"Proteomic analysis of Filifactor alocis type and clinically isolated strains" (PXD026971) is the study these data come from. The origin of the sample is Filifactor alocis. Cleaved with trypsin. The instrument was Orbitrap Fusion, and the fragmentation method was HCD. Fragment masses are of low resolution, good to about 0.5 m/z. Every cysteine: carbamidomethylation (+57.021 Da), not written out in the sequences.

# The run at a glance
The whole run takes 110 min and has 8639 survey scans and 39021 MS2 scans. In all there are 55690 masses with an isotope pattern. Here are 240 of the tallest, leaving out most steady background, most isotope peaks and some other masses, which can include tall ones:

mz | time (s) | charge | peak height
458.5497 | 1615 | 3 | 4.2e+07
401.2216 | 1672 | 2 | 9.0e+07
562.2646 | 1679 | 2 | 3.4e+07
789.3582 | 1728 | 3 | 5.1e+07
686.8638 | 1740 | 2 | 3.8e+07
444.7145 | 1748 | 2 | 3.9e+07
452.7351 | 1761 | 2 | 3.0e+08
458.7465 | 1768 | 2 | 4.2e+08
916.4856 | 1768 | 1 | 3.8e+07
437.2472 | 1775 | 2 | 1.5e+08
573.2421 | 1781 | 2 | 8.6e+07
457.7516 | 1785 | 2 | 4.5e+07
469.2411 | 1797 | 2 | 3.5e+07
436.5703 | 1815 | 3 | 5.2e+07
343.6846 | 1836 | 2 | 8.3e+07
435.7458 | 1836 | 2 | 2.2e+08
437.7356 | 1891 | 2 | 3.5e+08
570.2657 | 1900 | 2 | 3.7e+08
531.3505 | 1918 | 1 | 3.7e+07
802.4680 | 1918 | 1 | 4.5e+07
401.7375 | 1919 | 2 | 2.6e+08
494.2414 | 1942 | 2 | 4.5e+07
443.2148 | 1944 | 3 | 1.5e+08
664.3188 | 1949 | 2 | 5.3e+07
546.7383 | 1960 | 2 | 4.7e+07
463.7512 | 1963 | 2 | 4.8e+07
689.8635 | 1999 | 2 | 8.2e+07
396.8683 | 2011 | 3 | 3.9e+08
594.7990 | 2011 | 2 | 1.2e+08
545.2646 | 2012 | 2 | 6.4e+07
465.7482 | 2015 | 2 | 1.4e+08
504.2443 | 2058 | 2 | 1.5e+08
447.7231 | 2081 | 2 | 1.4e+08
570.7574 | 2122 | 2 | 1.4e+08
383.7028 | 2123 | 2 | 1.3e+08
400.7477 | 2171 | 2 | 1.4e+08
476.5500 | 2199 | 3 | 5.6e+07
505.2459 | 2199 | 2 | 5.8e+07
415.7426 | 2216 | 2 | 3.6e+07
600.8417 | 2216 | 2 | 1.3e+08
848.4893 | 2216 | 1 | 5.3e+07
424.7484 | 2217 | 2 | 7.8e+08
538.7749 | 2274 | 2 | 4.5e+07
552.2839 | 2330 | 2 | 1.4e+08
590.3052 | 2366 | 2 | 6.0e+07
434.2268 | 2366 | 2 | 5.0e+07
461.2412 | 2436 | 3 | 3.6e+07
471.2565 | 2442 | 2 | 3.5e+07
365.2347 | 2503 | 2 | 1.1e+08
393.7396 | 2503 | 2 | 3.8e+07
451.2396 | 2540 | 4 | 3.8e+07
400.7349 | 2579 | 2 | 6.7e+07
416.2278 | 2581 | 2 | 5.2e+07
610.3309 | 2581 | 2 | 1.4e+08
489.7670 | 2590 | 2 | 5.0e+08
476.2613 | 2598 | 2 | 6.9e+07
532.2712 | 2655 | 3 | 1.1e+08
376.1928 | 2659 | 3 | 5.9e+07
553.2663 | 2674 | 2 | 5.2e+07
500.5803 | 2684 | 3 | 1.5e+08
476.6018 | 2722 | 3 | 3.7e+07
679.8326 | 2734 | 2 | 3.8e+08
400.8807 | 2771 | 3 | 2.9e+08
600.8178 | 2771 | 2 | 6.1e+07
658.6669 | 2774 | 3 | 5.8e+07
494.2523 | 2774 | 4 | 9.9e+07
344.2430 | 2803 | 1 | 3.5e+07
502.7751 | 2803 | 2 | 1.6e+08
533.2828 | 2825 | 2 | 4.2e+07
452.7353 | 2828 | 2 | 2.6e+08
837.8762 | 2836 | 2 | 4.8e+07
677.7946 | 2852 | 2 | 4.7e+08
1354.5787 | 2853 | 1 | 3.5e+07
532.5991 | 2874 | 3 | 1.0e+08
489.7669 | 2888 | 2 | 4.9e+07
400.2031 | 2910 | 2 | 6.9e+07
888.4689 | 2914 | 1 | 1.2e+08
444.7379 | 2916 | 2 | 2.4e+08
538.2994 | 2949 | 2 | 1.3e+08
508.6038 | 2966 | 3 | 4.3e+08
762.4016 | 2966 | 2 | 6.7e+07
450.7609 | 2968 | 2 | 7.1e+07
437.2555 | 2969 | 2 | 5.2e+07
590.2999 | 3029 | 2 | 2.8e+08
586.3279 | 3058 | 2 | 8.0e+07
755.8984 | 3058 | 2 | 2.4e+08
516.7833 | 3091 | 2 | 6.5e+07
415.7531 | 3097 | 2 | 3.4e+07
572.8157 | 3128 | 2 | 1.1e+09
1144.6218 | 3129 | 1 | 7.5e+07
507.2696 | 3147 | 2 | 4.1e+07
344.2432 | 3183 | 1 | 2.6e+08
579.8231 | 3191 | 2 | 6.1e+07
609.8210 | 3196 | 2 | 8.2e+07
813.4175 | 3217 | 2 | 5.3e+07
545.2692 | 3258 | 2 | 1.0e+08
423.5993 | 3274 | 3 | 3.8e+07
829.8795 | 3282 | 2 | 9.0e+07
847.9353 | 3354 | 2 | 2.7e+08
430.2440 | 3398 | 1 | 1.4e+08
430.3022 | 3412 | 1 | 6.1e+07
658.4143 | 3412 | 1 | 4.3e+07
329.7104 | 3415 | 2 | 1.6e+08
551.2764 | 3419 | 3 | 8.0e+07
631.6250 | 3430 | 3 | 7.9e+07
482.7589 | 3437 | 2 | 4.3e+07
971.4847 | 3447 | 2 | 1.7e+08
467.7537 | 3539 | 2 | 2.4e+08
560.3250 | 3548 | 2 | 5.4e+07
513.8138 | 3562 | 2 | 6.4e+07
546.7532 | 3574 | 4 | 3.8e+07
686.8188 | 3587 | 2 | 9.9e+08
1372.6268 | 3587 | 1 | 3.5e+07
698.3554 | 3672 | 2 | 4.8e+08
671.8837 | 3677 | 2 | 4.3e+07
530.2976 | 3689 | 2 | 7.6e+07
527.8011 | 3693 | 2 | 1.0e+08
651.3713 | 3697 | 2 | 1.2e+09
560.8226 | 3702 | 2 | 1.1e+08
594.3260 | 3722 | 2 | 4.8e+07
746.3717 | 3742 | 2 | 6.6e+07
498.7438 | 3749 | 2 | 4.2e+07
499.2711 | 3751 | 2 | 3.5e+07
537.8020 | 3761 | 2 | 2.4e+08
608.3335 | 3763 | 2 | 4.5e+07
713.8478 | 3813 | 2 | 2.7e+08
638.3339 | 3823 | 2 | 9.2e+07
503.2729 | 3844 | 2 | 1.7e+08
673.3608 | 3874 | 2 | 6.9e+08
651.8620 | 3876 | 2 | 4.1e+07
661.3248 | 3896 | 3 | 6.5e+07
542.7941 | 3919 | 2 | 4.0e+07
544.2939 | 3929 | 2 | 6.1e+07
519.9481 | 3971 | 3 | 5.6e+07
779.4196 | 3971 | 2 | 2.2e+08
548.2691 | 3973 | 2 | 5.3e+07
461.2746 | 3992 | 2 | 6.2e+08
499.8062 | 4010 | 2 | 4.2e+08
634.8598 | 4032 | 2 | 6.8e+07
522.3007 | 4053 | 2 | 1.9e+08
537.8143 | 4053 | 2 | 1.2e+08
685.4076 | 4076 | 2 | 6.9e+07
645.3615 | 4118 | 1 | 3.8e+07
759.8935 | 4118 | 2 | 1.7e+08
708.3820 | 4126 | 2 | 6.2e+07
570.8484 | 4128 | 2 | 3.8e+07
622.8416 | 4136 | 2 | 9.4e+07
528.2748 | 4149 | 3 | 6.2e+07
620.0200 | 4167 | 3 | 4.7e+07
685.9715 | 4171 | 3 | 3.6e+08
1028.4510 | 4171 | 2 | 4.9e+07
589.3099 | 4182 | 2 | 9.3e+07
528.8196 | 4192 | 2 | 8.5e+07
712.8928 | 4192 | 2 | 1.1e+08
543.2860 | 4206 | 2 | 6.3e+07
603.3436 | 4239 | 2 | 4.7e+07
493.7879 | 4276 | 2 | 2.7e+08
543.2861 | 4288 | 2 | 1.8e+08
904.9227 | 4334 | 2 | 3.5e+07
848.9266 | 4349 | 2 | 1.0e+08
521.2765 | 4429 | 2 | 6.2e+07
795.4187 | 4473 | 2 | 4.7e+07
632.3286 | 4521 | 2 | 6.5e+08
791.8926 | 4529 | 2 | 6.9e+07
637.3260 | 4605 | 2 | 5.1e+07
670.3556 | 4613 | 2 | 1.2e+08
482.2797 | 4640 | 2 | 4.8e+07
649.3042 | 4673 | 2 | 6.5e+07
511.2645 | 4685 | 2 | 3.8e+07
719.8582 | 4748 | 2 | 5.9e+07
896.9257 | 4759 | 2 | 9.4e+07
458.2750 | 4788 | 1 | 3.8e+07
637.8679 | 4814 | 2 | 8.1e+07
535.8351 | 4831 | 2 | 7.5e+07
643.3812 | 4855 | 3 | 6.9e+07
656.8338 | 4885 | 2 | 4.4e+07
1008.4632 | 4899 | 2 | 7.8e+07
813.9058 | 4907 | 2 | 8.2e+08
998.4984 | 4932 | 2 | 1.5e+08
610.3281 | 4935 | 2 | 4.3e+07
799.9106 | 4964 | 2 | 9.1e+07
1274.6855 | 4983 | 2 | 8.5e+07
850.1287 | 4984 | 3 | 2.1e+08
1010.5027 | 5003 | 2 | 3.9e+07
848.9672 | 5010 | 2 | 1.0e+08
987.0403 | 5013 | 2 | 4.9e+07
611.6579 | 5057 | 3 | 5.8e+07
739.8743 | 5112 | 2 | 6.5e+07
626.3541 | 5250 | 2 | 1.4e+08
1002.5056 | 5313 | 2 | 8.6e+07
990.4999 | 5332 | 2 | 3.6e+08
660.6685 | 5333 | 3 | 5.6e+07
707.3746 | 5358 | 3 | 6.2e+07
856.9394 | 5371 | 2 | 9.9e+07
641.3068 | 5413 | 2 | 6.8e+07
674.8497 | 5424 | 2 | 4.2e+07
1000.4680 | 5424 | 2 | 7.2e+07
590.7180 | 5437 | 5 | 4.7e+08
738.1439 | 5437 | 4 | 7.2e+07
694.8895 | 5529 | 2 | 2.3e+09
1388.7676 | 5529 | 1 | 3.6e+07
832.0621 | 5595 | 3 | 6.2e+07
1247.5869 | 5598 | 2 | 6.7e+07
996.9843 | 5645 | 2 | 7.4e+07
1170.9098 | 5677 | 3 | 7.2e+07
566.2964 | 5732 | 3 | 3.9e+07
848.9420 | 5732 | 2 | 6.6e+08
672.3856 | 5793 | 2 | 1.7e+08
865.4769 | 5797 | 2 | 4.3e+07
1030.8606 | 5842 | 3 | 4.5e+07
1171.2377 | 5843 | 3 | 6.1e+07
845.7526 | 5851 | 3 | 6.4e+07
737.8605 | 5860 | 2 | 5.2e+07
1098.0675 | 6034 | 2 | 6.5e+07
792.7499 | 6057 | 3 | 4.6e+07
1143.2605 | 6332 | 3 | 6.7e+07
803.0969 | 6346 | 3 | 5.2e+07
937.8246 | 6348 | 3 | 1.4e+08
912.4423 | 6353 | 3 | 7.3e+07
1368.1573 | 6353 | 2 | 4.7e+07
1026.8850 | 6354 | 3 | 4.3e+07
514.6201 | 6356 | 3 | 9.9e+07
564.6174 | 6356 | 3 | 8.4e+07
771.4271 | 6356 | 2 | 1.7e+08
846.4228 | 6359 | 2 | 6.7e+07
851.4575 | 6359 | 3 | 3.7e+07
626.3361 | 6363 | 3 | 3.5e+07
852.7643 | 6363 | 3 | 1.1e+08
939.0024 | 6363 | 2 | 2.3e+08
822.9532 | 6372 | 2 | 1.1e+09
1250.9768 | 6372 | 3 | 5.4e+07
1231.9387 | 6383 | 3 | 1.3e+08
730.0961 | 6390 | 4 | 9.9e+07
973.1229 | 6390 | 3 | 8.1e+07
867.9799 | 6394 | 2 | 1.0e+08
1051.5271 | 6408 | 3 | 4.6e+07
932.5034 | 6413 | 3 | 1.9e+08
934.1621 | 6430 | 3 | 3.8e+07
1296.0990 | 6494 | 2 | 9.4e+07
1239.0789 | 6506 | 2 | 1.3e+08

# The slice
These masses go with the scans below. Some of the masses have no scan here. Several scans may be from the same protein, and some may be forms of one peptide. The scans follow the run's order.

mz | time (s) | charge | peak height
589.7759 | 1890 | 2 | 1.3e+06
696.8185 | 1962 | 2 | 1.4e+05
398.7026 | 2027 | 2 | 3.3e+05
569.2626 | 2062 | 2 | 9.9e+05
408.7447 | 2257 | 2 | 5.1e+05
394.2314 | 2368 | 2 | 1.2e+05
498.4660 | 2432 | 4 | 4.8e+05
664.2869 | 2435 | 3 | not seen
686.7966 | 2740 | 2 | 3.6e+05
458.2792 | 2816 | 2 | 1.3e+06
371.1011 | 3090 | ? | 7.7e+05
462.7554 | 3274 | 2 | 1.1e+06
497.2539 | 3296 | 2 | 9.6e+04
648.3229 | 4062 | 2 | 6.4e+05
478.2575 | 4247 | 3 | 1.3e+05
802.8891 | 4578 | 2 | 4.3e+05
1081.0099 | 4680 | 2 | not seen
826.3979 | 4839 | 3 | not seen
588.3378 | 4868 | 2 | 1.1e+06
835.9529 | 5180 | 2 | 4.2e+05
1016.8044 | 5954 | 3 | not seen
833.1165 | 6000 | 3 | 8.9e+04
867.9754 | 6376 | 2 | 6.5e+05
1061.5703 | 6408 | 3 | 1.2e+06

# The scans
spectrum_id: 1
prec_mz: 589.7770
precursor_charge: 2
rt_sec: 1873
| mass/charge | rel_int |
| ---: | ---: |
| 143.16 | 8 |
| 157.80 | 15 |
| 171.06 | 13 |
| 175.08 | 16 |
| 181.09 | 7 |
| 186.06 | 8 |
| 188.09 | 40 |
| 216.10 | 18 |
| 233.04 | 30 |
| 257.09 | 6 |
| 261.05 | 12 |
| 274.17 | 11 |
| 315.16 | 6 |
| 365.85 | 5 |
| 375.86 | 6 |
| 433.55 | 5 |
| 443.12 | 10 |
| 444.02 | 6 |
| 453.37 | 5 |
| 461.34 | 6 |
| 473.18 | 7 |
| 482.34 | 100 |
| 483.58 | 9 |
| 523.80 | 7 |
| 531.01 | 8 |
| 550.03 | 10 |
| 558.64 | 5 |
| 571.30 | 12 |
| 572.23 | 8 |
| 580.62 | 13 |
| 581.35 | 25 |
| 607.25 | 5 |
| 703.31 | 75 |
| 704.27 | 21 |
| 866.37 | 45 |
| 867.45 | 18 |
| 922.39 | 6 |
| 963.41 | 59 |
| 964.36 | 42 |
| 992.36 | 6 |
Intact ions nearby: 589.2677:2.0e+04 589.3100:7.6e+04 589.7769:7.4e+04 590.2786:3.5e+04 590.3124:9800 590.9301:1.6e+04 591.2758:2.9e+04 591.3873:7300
Peaks accounted for:
* 175.08 = y1
* 274.17 = y2
* 703.31 = y6
* 866.37 = y7
* 433.55 = y7(2+)
* 963.41 = y8
* 482.34 = y8(2+)
* 216.10 = b2
* 257.09 = y2-NH3
* 571.30 = y5-NH3
* 473.18 = y8-H2O(2+)
* 523.80 = y9-H2O(2+)
* 188.09 = a2
* 580.62 = parent-H2O(2+)
* 704.27 = y6 iso1
* 867.45 = y7 iso1
* 964.36 = y8 iso1
Sequences that fit:
1. NTPYDGQEVR (very strong)
From: Amidohydrolase family protein (HMPREF0389_00790, D6GQ15)

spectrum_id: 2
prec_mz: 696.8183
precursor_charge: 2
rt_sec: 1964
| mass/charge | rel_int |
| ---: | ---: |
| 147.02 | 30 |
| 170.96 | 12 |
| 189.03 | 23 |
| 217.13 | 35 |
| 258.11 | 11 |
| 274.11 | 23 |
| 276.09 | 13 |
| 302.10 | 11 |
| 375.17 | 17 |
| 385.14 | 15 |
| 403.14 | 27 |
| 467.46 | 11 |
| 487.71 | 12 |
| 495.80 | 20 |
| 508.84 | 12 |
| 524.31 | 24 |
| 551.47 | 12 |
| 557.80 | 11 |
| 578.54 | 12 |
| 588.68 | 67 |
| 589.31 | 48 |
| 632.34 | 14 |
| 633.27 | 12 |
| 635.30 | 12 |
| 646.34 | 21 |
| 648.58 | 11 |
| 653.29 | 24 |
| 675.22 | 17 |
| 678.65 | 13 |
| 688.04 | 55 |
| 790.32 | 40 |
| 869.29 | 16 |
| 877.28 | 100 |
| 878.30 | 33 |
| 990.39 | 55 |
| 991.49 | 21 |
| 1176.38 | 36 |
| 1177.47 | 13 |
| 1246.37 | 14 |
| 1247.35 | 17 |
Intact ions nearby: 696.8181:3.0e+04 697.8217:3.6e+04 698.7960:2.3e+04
Peaks accounted for:
* 147.02 = y1
* 276.09 = y2
* 524.31 = y4
* 653.29 = y5
* 790.32 = y6
* 877.28 = y7
* 990.39 = y8
* 495.80 = y8(2+)
* 1176.38 = y10
* 588.68 = y10(2+)
* 646.34 = y11(2+)
* 217.13 = b2
* 274.11 = b3
* 403.14 = b4
* 869.29 = b8
* 1246.37 = b11
* 258.11 = y2-H2O
* 635.30 = y5-H2O
* 385.14 = b4-H2O
* 189.03 = a2
* 375.17 = a4
* 688.04 = parent-H2O(2+)
* 878.30 = y7 iso1
* 991.49 = y8 iso1
* 1177.47 = y10 iso1
Sequences that fit:
1. TDGEISHETFEK (very strong)
From: Uncharacterized protein (HMPREF0389_00617, D6GPJ6)

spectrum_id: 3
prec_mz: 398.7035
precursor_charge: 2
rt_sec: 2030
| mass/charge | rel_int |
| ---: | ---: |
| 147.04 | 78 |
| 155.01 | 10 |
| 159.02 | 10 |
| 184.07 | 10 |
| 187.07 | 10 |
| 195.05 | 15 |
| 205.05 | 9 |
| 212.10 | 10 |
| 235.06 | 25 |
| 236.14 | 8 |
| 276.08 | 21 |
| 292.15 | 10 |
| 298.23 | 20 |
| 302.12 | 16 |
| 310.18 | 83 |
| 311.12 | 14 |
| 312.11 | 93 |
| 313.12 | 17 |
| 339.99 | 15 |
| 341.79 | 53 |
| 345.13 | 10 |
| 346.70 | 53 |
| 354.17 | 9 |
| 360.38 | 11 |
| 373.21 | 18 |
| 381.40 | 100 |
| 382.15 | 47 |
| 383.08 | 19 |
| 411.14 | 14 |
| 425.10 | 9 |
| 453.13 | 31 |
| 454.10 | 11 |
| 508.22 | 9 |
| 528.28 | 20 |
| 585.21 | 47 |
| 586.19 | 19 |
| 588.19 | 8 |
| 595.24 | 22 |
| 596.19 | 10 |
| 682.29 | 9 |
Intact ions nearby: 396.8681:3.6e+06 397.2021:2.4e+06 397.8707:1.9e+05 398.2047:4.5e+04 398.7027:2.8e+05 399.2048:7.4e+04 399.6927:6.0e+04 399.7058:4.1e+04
Peaks accounted for:
* 147.04 = y1
* 310.18 = y2
* 381.40 = y3
* 528.28 = y4
* 585.21 = y5
* 682.29 = y6
* 341.79 = y6(2+)
* 212.10 = b2
* 292.15 = y2-H2O
* 195.05 = b2-NH3
* 184.07 = a2
* 586.19 = y5 iso1
Sequences that fit:
1. NPGFAYK (very strong)
From: Amidohydrolase family protein (HMPREF0389_00790, D6GQ15)

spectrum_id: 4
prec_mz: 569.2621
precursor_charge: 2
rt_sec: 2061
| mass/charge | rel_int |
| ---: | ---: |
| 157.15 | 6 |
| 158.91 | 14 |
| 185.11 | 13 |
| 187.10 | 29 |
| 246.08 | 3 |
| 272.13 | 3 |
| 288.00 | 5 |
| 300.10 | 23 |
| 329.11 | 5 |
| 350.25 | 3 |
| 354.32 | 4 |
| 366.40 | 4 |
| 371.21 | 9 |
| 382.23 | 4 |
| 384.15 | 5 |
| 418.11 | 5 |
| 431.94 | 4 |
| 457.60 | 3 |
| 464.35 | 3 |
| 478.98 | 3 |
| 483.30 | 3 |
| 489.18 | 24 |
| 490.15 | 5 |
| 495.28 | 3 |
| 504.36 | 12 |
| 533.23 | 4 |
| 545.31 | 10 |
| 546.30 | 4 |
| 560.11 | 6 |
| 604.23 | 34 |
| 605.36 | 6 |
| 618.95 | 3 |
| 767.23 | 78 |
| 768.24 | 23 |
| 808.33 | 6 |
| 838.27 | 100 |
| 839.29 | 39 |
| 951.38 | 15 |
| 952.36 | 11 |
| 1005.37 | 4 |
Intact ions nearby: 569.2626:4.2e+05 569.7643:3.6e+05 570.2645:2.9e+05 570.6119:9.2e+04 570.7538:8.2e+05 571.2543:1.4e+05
Peaks accounted for:
* 246.08 = y2
* 489.18 = y4
* 604.23 = y5
* 767.23 = y6
* 384.15 = y6(2+)
* 838.27 = y7
* 951.38 = y8
* 187.10 = b2
* 300.10 = b3
* 371.21 = b4
* 158.91 = a2
* 272.13 = a3
* 560.11 = parent-H2O(2+)
* 490.15 = y4 iso1
* 605.36 = y5 iso1
* 768.24 = y6 iso1
* 839.29 = y7 iso1
* 952.36 = y8 iso1
Sequences that fit:
1. GEIAYDNERA (very strong)
From: Amidohydrolase family protein (HMPREF0389_00790, D6GQ15)

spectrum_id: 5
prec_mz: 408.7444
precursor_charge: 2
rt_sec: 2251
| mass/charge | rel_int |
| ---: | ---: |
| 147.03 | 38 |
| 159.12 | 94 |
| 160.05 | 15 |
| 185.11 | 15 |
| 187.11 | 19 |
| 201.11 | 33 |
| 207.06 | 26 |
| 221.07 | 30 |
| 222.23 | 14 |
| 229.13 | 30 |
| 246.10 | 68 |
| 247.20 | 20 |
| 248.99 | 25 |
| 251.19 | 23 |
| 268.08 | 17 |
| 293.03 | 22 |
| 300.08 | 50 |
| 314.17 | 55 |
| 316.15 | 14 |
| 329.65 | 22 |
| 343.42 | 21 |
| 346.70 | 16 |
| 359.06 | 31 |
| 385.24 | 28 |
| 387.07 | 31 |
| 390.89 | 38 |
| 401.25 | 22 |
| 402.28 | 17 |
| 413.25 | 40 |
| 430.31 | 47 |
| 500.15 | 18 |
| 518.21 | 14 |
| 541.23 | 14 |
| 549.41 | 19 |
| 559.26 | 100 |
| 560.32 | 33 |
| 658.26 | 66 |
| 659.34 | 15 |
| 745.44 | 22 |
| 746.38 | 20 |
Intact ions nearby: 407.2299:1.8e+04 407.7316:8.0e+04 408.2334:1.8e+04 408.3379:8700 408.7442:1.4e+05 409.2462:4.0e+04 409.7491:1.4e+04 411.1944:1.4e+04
Peaks accounted for:
* 147.03 = y1
* 246.10 = y2
* 359.06 = y3
* 430.31 = y4
* 559.26 = y5
* 658.26 = y6
* 329.65 = y6(2+)
* 745.44 = y7
* 159.12 = b2
* 387.07 = b4
* 229.13 = y2-NH3
* 541.23 = y5-H2O
* 560.32 = y5 iso1
* 659.34 = y6 iso1
Sequences that fit:
1. ASVEAIVK (very strong)
From: Amidohydrolase family protein (HMPREF0389_00790, D6GQ15)

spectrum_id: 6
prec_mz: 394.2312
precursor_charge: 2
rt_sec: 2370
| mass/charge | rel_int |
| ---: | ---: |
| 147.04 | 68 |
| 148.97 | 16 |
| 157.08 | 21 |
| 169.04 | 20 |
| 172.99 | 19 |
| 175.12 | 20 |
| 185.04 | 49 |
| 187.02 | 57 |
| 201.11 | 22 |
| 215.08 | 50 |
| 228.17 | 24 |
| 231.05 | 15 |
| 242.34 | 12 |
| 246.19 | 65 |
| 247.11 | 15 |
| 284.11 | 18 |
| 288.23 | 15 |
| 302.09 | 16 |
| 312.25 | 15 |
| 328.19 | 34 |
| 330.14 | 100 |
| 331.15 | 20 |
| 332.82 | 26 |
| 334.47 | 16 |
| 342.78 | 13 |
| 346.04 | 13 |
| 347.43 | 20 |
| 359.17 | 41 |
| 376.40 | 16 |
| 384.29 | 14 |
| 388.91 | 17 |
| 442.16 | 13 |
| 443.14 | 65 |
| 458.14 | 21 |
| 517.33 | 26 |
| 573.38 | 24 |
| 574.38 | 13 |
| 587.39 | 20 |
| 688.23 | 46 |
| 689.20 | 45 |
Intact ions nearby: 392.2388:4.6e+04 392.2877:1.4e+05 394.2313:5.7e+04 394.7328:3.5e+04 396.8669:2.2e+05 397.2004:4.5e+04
Peaks accounted for:
* 147.04 = y1
* 246.19 = y2
* 359.17 = y3
* 458.14 = y4
* 573.38 = y5
* 688.23 = y6
* 215.08 = b2
* 330.14 = b3
* 228.17 = y2-H2O
* 187.02 = a2
* 302.09 = a3
Sequences that fit:
1. VDDVLVK (very strong)
From: Amidohydrolase family protein (HMPREF0389_00790, D6GQ15)

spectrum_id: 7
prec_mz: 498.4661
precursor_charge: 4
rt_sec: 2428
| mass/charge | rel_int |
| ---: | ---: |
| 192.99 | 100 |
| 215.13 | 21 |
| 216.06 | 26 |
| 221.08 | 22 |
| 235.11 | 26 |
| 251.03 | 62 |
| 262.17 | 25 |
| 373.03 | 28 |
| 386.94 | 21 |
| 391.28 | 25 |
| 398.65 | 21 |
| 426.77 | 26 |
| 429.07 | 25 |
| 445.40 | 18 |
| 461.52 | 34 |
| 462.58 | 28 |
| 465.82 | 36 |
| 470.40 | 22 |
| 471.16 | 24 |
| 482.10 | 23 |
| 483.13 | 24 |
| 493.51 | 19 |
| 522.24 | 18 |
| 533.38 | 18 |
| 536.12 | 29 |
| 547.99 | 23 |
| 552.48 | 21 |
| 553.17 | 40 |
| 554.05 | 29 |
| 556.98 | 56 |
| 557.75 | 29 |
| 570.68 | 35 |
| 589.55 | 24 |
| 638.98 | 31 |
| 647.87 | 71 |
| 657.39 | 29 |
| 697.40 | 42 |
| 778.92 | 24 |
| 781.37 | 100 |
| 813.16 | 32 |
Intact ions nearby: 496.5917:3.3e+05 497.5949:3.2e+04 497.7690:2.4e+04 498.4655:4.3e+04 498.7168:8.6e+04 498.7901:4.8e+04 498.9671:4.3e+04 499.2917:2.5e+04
Peaks accounted for:
* 262.17 = y2
* 813.16 = y7
* 647.87 = y12(2+)
* 778.92 = y14(2+)
* 221.08 = b2
* 192.99 = a2
* 697.40 = b6 or y13(2+)
Sequences that fit:
1. GYVDYVGTDHAPHSDDDK (strong)
From: Amidohydrolase family protein (HMPREF0389_00790, D6GQ15)

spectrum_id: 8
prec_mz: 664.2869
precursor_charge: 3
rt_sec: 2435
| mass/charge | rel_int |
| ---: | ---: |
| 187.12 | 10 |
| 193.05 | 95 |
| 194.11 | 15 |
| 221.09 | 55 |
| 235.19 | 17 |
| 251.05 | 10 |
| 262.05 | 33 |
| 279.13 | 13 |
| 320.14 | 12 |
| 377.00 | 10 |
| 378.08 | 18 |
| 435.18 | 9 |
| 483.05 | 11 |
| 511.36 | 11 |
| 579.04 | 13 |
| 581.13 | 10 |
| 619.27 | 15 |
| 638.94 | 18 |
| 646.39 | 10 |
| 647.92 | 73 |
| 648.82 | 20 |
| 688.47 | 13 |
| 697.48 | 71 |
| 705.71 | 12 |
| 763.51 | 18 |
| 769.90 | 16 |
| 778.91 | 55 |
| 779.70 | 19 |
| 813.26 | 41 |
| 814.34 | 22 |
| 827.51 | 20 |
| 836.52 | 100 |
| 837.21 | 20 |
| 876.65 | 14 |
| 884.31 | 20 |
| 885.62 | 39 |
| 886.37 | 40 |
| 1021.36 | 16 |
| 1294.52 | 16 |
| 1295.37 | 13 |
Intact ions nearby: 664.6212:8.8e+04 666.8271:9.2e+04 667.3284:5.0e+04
The same neutral mass as scan 7, at another charge and at about the same time. Shared peaks include scan 7's b2, y2, y7, y12(2+) and y14(2+).
Peaks accounted for:
* 262.05 = y2
* 377.00 = y3
* 579.04 = y5
* 813.26 = y7
* 884.31 = y8
* 1021.36 = y9
* 511.36 = y9(2+)
* 619.27 = y11(2+)
* 1294.52 = y12
* 647.92 = y12(2+)
* 697.48 = y13(2+)
* 778.91 = y14(2+)
* 836.52 = y15(2+)
* 886.37 = y16(2+)
* 221.09 = b2
* 320.14 = b3
* 435.18 = b4
* 688.47 = y13-H2O(2+)
* 769.90 = y14-H2O(2+)
* 827.51 = y15-H2O(2+)
* 193.05 = a2
* 814.34 = y7 iso1
* 1295.37 = y12 iso1
Sequences that fit:
1. GYVDYVGTDHAPHSDDDK (very strong)
From: Amidohydrolase family protein (HMPREF0389_00790, D6GQ15)

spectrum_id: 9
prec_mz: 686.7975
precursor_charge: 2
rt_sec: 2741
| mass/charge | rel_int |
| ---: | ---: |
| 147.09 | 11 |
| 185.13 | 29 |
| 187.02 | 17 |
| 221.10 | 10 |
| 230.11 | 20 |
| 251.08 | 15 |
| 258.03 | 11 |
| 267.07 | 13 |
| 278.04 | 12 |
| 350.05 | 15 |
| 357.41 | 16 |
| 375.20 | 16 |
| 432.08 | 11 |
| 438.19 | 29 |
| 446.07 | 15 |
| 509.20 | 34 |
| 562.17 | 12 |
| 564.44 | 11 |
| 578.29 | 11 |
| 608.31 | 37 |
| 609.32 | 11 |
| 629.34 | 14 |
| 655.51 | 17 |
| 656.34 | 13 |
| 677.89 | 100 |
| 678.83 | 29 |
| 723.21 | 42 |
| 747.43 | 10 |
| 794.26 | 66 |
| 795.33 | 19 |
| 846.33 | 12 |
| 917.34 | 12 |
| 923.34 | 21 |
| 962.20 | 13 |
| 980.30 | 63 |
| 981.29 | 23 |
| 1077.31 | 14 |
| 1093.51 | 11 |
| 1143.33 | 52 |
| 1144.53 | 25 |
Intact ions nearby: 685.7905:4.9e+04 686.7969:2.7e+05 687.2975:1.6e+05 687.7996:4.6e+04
Peaks accounted for:
* 147.09 = y1
* 278.04 = y2
* 438.19 = y3
* 509.20 = y4
* 608.31 = y5
* 723.21 = y6
* 794.26 = y7
* 923.34 = y8
* 980.30 = y9
* 1143.33 = y10
* 230.11 = b2
* 375.20 = b3-H2O
* 432.08 = b4-H2O
* 562.17 = b5-NH3
* 846.33 = b8-H2O
* 917.34 = b9-H2O
* 1077.31 = b10-H2O
* 677.89 = parent-H2O(2+)
* 609.32 = y5 iso1
* 795.33 = y7 iso1
* 981.29 = y9 iso1
Sequences that fit:
1. QTYGEADVACMK (very strong)
From: Amidohydrolase family protein (HMPREF0389_00790, D6GQ15)

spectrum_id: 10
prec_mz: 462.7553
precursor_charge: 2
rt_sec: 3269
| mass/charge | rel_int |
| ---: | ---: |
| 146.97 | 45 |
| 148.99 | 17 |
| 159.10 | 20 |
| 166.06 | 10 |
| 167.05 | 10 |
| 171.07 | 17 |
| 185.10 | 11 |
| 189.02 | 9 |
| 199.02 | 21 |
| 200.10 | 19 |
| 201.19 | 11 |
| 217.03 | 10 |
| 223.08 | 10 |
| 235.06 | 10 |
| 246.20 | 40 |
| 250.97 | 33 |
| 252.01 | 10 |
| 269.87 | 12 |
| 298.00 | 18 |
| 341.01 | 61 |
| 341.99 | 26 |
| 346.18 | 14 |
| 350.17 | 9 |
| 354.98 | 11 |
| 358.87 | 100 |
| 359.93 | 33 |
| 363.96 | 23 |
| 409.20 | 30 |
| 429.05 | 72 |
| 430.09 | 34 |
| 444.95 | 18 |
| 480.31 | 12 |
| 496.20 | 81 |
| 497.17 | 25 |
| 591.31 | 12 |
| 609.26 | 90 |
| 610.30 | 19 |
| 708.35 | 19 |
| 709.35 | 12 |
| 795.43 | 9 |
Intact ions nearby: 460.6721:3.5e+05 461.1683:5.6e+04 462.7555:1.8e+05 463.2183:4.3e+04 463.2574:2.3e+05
Peaks accounted for:
* 146.97 = y1
* 246.20 = y2
* 409.20 = y3
* 496.20 = y4
* 609.26 = y5
* 708.35 = y6
* 795.43 = y7
* 217.03 = b2
* 429.05 = b4
* 591.31 = y5-H2O
* 199.02 = b2-H2O
* 298.00 = b3-H2O
* 189.02 = a2
* 497.17 = y4 iso1
* 610.30 = y5 iso1
Sequences that fit:
1. ESVLSYVK (very strong)
From: Amidohydrolase family protein (HMPREF0389_00790, D6GQ15)

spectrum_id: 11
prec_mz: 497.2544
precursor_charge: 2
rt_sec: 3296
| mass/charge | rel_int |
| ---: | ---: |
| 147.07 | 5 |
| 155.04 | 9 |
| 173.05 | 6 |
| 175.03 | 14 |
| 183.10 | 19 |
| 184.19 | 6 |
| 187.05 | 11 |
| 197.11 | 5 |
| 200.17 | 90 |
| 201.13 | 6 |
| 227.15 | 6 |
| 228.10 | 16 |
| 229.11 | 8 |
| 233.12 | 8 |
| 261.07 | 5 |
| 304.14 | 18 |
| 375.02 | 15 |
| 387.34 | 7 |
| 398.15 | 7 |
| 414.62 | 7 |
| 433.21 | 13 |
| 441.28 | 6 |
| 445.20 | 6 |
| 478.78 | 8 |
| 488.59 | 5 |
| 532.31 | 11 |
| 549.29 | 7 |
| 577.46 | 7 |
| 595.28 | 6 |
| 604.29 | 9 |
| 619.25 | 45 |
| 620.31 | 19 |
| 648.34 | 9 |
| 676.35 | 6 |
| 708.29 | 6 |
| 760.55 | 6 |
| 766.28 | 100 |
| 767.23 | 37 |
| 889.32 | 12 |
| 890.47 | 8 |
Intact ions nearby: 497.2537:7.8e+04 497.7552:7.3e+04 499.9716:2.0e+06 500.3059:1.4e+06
Peaks accounted for:
* 175.03 = y1
* 304.14 = y2
* 433.21 = y3
* 532.31 = y4
* 619.25 = y5
* 766.28 = y6
* 228.10 = b2
* 375.02 = b3
* 445.20 = b4-NH3
* 200.17 = a2
* 620.31 = y5 iso1
* 767.23 = y6 iso1
Sequences that fit:
1. NLFSVEER (very strong)
From: Uncharacterized protein (HMPREF0389_01024, D6GQP9)

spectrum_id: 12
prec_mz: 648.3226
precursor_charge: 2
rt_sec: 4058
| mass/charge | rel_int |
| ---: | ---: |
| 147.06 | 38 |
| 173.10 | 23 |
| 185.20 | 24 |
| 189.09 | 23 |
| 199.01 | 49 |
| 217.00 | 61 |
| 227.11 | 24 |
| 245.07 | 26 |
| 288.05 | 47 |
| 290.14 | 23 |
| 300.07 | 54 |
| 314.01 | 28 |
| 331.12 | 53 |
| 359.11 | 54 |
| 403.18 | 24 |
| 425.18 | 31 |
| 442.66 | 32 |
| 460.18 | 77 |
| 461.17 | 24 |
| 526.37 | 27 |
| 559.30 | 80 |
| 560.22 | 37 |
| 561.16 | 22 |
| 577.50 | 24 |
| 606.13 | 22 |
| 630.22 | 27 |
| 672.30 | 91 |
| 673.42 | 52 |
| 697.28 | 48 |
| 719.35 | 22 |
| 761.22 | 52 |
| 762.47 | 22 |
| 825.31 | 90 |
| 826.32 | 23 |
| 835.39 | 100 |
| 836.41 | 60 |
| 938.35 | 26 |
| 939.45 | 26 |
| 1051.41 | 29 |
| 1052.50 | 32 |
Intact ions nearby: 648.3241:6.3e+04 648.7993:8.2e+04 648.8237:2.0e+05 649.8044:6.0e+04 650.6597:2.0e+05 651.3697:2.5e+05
Peaks accounted for:
* 147.06 = y1
* 331.12 = y3
* 460.18 = y4
* 559.30 = y5
* 672.30 = y6
* 835.39 = y7
* 1051.41 = y9
* 526.37 = y9(2+)
* 245.07 = b2
* 227.11 = b2-H2O
* 314.01 = b3-H2O
* 606.13 = b5-H2O
* 217.00 = a2
* 560.22 = y5 iso1
* 673.42 = y6 iso1
* 836.41 = y7 iso1
Sequences that fit:
1. EDSEYLVEAIK (very strong)
From: Amidohydrolase family protein (HMPREF0389_00790, D6GQ15)

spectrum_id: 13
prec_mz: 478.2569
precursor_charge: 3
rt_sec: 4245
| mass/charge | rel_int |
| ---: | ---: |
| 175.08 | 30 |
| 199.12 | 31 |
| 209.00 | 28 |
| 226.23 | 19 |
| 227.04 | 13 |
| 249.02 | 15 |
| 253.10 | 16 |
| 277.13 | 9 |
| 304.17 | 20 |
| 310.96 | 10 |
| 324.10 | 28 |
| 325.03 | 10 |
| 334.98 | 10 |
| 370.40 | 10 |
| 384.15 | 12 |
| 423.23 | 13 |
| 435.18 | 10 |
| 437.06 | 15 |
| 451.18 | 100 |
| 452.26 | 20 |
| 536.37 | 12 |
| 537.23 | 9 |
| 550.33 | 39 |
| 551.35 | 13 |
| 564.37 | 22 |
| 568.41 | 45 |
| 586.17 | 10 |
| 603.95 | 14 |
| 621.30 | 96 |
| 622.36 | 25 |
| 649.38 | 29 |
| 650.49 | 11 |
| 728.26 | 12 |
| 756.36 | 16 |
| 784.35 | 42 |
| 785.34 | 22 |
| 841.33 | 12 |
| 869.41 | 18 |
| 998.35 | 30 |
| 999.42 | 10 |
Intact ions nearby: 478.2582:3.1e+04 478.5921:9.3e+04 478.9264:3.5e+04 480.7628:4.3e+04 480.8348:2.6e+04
Peaks accounted for:
* 175.08 = y1
* 304.17 = y2
* 451.18 = y3
* 226.23 = y3(2+)
* 564.37 = y4
* 621.30 = y5
* 784.35 = y6
* 998.35 = y8
* 568.41 = y9(2+)
* 603.95 = y10(2+)
* 550.33 = b5
* 649.38 = b6
* 869.41 = b8
* 199.12 = a2
* 435.18 = b4 or b8(2+)
* 452.26 = y3 iso1
* 551.35 = b5 iso1
* 622.36 = y5 iso1
* 650.49 = b6 iso1
* 785.34 = y6 iso1
* 999.42 = y8 iso1
Sequences that fit:
1. LLAHDVYGIFER (very strong)
From: Uncharacterized protein (HMPREF0389_00617, D6GPJ6)

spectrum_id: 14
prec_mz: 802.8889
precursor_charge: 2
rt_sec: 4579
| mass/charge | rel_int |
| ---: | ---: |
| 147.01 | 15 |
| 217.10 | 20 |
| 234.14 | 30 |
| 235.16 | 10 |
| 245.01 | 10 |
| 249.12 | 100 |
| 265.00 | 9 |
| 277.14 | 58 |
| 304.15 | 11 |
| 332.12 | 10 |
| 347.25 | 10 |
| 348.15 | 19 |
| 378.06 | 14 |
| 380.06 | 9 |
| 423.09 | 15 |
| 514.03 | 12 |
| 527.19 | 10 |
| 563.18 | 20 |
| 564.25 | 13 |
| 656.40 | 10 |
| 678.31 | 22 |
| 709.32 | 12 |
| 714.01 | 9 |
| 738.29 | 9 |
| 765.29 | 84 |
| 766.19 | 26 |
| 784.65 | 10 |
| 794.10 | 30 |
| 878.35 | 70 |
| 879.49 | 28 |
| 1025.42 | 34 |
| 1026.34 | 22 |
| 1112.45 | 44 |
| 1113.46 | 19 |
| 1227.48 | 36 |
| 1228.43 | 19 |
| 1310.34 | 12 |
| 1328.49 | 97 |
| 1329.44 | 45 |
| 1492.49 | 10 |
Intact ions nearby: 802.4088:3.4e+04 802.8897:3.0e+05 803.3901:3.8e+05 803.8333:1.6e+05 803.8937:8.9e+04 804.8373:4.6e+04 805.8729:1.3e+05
Peaks accounted for:
* 147.01 = y1
* 234.14 = y2
* 347.25 = y3
* 563.18 = y5
* 678.31 = y6
* 765.29 = y7
* 878.35 = y8
* 1025.42 = y9
* 1112.45 = y10
* 1227.48 = y11
* 1328.49 = y12
* 277.14 = b2
* 378.06 = b3
* 217.10 = y2-NH3
* 709.32 = b6-H2O
* 249.12 = a2
* 794.10 = parent-H2O(2+)
* 766.19 = y7 iso1
* 879.49 = y8 iso1
* 1026.34 = y9 iso1
* 1113.46 = y10 iso1
* 1228.43 = y11 iso1
* 1329.44 = y12 iso1
Sequences that fit:
1. LYTDSFLSDSELSK (very strong)
From: Uncharacterized protein (HMPREF0389_01024, D6GQP9)

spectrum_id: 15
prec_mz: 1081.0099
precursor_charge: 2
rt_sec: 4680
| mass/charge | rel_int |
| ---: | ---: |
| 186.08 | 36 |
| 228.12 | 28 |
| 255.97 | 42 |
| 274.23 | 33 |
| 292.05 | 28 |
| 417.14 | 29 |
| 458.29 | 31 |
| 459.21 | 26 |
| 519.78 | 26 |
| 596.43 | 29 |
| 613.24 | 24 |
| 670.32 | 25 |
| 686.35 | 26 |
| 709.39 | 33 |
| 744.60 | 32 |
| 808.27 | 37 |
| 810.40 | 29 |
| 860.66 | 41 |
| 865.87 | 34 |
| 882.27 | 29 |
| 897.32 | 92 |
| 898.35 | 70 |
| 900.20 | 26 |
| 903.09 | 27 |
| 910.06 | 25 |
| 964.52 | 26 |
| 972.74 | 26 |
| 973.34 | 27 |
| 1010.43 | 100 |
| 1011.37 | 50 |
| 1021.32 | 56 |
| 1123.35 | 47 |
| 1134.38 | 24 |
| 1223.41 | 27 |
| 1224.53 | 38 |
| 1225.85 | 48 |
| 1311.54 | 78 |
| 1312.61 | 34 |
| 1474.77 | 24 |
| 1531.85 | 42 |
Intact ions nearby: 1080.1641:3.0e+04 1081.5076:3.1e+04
Peaks accounted for:
* 709.39 = y5
* 810.40 = y6
* 897.32 = y7
* 1010.43 = y8
* 1123.35 = y9
* 1224.53 = y10
* 1311.54 = y11
* 1474.77 = y12
* 1531.85 = y13
* 186.08 = b2
* 255.97 = b3-NH3
* 613.24 = b6-NH3
* 670.32 = b7-NH3
* 1021.32 = b10-NH3
* 1134.38 = b11-NH3
* 1011.37 = y8 iso1
* 1312.61 = y11 iso1
Sequences that fit:
1. NASDQNGYSTLISTEEYIR (very strong)
From: Uncharacterized protein (HMPREF0389_00617, D6GPJ6)

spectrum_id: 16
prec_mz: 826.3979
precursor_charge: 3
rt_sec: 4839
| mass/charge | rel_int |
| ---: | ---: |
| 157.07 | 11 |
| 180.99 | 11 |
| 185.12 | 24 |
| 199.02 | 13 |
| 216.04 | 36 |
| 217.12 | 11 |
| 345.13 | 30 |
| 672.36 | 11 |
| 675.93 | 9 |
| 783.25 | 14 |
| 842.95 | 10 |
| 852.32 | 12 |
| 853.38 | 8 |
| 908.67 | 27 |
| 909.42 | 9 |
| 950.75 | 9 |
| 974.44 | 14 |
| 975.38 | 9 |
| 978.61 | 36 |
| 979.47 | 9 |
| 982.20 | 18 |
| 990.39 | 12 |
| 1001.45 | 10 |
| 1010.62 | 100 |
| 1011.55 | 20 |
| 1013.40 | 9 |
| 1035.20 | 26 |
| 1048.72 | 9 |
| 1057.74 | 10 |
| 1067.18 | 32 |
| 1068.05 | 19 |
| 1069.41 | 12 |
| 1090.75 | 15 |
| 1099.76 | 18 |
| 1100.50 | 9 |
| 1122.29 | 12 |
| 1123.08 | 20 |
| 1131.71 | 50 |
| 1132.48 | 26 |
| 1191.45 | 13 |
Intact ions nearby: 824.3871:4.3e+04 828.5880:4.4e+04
Peaks accounted for:
* 990.39 = y8
* 672.36 = y11(2+)
* 852.32 = y14(2+)
* 908.67 = y15(2+)
* 982.20 = y16(2+)
* 1010.62 = y17(2+)
* 1067.18 = y18(2+)
* 1131.71 = y19(2+)
* 216.04 = b2
* 345.13 = b3
* 157.07 = y1-H2O
* 842.95 = y14-H2O(2+)
* 199.02 = b2-NH3
* 1001.45 = b9-H2O or y17-H2O(2+)
Sequences that fit:
1. SQELGFLIMDHSEPETEM(+15.99)VIR (moderate)
2. SQELGFLIM(+15.99)DHSEPETEMVIR (very weak)
From: Amidohydrolase family protein (HMPREF0389_00790, D6GQ15)

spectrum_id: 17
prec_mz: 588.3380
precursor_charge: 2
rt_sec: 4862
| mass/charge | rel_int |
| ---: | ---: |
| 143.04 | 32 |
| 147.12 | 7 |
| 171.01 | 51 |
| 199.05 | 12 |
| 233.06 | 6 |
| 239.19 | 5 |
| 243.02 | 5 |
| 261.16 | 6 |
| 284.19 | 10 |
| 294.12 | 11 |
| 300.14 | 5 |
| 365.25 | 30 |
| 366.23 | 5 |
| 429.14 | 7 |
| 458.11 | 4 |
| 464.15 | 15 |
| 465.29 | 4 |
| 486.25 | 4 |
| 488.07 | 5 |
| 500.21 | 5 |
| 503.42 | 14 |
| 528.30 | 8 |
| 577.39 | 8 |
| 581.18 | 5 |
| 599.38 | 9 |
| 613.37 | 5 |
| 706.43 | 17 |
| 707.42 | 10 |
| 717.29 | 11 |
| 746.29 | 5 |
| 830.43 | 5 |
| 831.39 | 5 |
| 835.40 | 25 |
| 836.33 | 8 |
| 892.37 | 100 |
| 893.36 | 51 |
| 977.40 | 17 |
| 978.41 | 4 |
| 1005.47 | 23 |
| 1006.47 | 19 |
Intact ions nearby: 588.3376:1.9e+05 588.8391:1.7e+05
Peaks accounted for:
* 147.12 = y1
* 294.12 = y2
* 365.25 = y3
* 464.15 = y4
* 577.39 = y5
* 706.43 = y6
* 835.40 = y7
* 892.37 = y8
* 1005.47 = y9
* 503.42 = y9(2+)
* 171.01 = b2
* 284.19 = b3
* 599.38 = b6
* 581.18 = b6-H2O
* 143.04 = a2
* 366.23 = y3 iso1
* 465.29 = y4 iso1
* 707.42 = y6 iso1
* 836.33 = y7 iso1
* 893.36 = y8 iso1
Sequences that fit:
1. GLLGEELVAFK (very strong)
From: Amidohydrolase family protein (HMPREF0389_00790, D6GQ15)

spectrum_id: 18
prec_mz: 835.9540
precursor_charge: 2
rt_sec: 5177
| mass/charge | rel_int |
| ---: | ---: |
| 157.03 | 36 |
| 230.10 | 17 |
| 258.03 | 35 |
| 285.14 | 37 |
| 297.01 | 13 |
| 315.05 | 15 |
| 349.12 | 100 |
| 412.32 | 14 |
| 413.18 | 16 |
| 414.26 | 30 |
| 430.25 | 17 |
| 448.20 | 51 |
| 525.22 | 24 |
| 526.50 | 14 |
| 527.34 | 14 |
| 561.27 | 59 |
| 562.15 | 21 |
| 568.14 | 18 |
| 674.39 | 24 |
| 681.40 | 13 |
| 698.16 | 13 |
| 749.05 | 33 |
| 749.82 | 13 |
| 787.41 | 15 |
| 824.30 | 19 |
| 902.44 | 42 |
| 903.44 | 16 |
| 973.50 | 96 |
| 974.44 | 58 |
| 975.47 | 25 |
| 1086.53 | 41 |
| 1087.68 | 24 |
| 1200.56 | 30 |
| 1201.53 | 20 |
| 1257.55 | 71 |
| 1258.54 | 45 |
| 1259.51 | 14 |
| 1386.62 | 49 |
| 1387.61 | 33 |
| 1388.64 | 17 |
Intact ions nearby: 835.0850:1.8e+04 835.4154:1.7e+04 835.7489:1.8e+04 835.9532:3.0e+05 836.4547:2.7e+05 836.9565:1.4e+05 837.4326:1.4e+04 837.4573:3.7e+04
Peaks accounted for:
* 349.12 = y3
* 448.20 = y4
* 561.27 = y5
* 674.39 = y6
* 787.41 = y7
* 902.44 = y8
* 973.50 = y9
* 1086.53 = y10
* 1200.56 = y11
* 1257.55 = y12
* 1386.62 = y13
* 157.03 = b2
* 285.14 = b3
* 414.26 = b4
* 698.16 = b7
* 430.25 = y4-H2O
* 749.05 = y14-H2O(2+)
* 568.14 = b6-NH3
* 681.40 = b7-NH3
* 562.15 = y5 iso1
* 903.44 = y8 iso1
* 974.44 = y9 iso1
* 1087.68 = y10 iso1
* 1201.53 = y11 iso1
* 1258.54 = y12 iso1
* 1387.61 = y13 iso1
Sequences that fit:
1. GVQEGNIADLILVSDK (very strong)
From: Amidohydrolase family protein (HMPREF0389_00790, D6GQ15)

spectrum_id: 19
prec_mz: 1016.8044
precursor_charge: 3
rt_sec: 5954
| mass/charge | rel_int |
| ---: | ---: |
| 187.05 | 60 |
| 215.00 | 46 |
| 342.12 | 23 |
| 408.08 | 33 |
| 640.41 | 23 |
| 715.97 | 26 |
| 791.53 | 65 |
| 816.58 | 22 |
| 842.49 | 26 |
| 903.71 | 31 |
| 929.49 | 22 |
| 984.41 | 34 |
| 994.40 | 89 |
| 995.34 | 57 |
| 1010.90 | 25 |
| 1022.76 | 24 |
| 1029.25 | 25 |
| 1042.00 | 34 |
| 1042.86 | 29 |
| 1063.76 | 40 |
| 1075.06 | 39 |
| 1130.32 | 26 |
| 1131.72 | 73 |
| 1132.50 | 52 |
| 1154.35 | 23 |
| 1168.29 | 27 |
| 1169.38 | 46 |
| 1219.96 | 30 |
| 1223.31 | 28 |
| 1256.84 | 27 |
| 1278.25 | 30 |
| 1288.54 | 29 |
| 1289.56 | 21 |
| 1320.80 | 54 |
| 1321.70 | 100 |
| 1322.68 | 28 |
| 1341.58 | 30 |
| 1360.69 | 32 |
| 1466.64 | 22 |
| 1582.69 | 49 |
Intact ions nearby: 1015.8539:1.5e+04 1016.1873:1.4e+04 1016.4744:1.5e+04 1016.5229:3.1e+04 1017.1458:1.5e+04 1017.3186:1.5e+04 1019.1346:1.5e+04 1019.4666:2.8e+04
Peaks accounted for: no ion series assigned
Sequences that fit: no reliable match

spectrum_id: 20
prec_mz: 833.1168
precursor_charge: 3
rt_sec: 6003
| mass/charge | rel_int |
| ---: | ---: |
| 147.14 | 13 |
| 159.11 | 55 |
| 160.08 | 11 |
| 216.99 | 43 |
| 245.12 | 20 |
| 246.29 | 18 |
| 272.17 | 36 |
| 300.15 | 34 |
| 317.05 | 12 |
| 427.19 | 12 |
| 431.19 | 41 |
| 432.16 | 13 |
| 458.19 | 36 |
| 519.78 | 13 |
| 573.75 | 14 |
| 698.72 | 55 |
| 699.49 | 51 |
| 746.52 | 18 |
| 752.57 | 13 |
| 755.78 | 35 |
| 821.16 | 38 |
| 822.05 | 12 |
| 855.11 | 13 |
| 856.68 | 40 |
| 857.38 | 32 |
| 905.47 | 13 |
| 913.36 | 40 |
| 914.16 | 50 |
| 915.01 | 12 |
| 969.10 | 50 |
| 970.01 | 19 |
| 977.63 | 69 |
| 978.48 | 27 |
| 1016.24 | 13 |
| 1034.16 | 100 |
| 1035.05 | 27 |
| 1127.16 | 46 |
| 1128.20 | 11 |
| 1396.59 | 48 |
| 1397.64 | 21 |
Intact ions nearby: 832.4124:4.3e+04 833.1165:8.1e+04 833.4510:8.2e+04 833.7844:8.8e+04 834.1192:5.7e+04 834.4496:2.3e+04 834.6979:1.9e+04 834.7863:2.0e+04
Peaks accounted for:
* 147.14 = y1
* 458.19 = y4
* 1396.59 = y12
* 698.72 = y12(2+)
* 755.78 = y13(2+)
* 821.16 = y14(2+)
* 856.68 = y15(2+)
* 913.36 = y16(2+)
* 977.63 = y17(2+)
* 1034.16 = y18(2+)
* 1127.16 = y19(2+)
* 245.12 = b2
* 431.19 = b3
* 857.38 = b7
* 905.47 = b15(2+)
* 746.52 = y13-H2O(2+)
* 216.99 = a2
* 159.11 = immonium W
* 432.16 = b3 iso1
* 1397.64 = y12 iso1
Sequences that fit:
1. MLWIQNAMIPELNRVDDVLVK (very strong)
From: Amidohydrolase family protein (HMPREF0389_00790, D6GQ15)

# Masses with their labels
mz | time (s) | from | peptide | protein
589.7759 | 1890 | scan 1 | NTPYDGQEVR | Amidohydrolase family protein (D6GQ15)
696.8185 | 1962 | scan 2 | TDGEISHETFEK | Uncharacterized protein (D6GPJ6)
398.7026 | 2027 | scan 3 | NPGFAYK | Amidohydrolase family protein (D6GQ15)
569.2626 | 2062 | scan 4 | GEIAYDNERA | Amidohydrolase family protein (D6GQ15)
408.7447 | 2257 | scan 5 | ASVEAIVK | Amidohydrolase family protein (D6GQ15)
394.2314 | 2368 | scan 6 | VDDVLVK | Amidohydrolase family protein (D6GQ15)
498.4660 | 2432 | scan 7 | GYVDYVGTDHAPHSDDDK | Amidohydrolase family protein (D6GQ15)
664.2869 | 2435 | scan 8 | GYVDYVGTDHAPHSDDDK | Amidohydrolase family protein (D6GQ15)
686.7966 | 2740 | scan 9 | QTYGEADVACMK | Amidohydrolase family protein (D6GQ15)
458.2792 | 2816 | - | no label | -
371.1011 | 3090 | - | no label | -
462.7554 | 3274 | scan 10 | ESVLSYVK | Amidohydrolase family protein (D6GQ15)
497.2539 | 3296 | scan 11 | NLFSVEER | Uncharacterized protein (D6GQP9)
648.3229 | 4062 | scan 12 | EDSEYLVEAIK | Amidohydrolase family protein (D6GQ15)
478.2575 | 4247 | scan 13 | LLAHDVYGIFER | Uncharacterized protein (D6GPJ6)
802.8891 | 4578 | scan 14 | LYTDSFLSDSELSK | Uncharacterized protein (D6GQP9)
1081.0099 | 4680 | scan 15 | NASDQNGYSTLISTEEYIR | Uncharacterized protein (D6GPJ6)
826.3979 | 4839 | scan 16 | SQELGFLIMDHSEPETEM(+15.99)VIR (site uncertain) | Amidohydrolase family protein (D6GQ15)
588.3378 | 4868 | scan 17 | GLLGEELVAFK | Amidohydrolase family protein (D6GQ15)
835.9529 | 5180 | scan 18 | GVQEGNIADLILVSDK | Amidohydrolase family protein (D6GQ15)
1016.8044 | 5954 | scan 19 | no label | -
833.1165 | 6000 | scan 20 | MLWIQNAMIPELNRVDDVLVK | Amidohydrolase family protein (D6GQ15)
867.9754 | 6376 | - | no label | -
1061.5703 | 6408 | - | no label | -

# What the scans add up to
- Scans 1, 3, 4, 5, 6, 7, 8, 9, 10, 12, 16, 17, 18 and 20: 13 peptides of Amidohydrolase family protein (HMPREF0389_00790, D6GQ15). These scans cover residues 1-21, 31-38, 67-85, 130-140, 169-189, 210-217, 251-261, 263-280, 328-343, 358-367 and 377-386 of its 386 residues.
- Scans 2, 13 and 15: 3 peptides of Uncharacterized protein (HMPREF0389_00617, D6GPJ6). These scans cover residues 22-45 and 101-119 of its 184 residues.
- Scans 11 and 14: 2 peptides of Uncharacterized protein (HMPREF0389_01024, D6GQP9). These scans cover residues 101-108 and 166-179 of its 183 residues.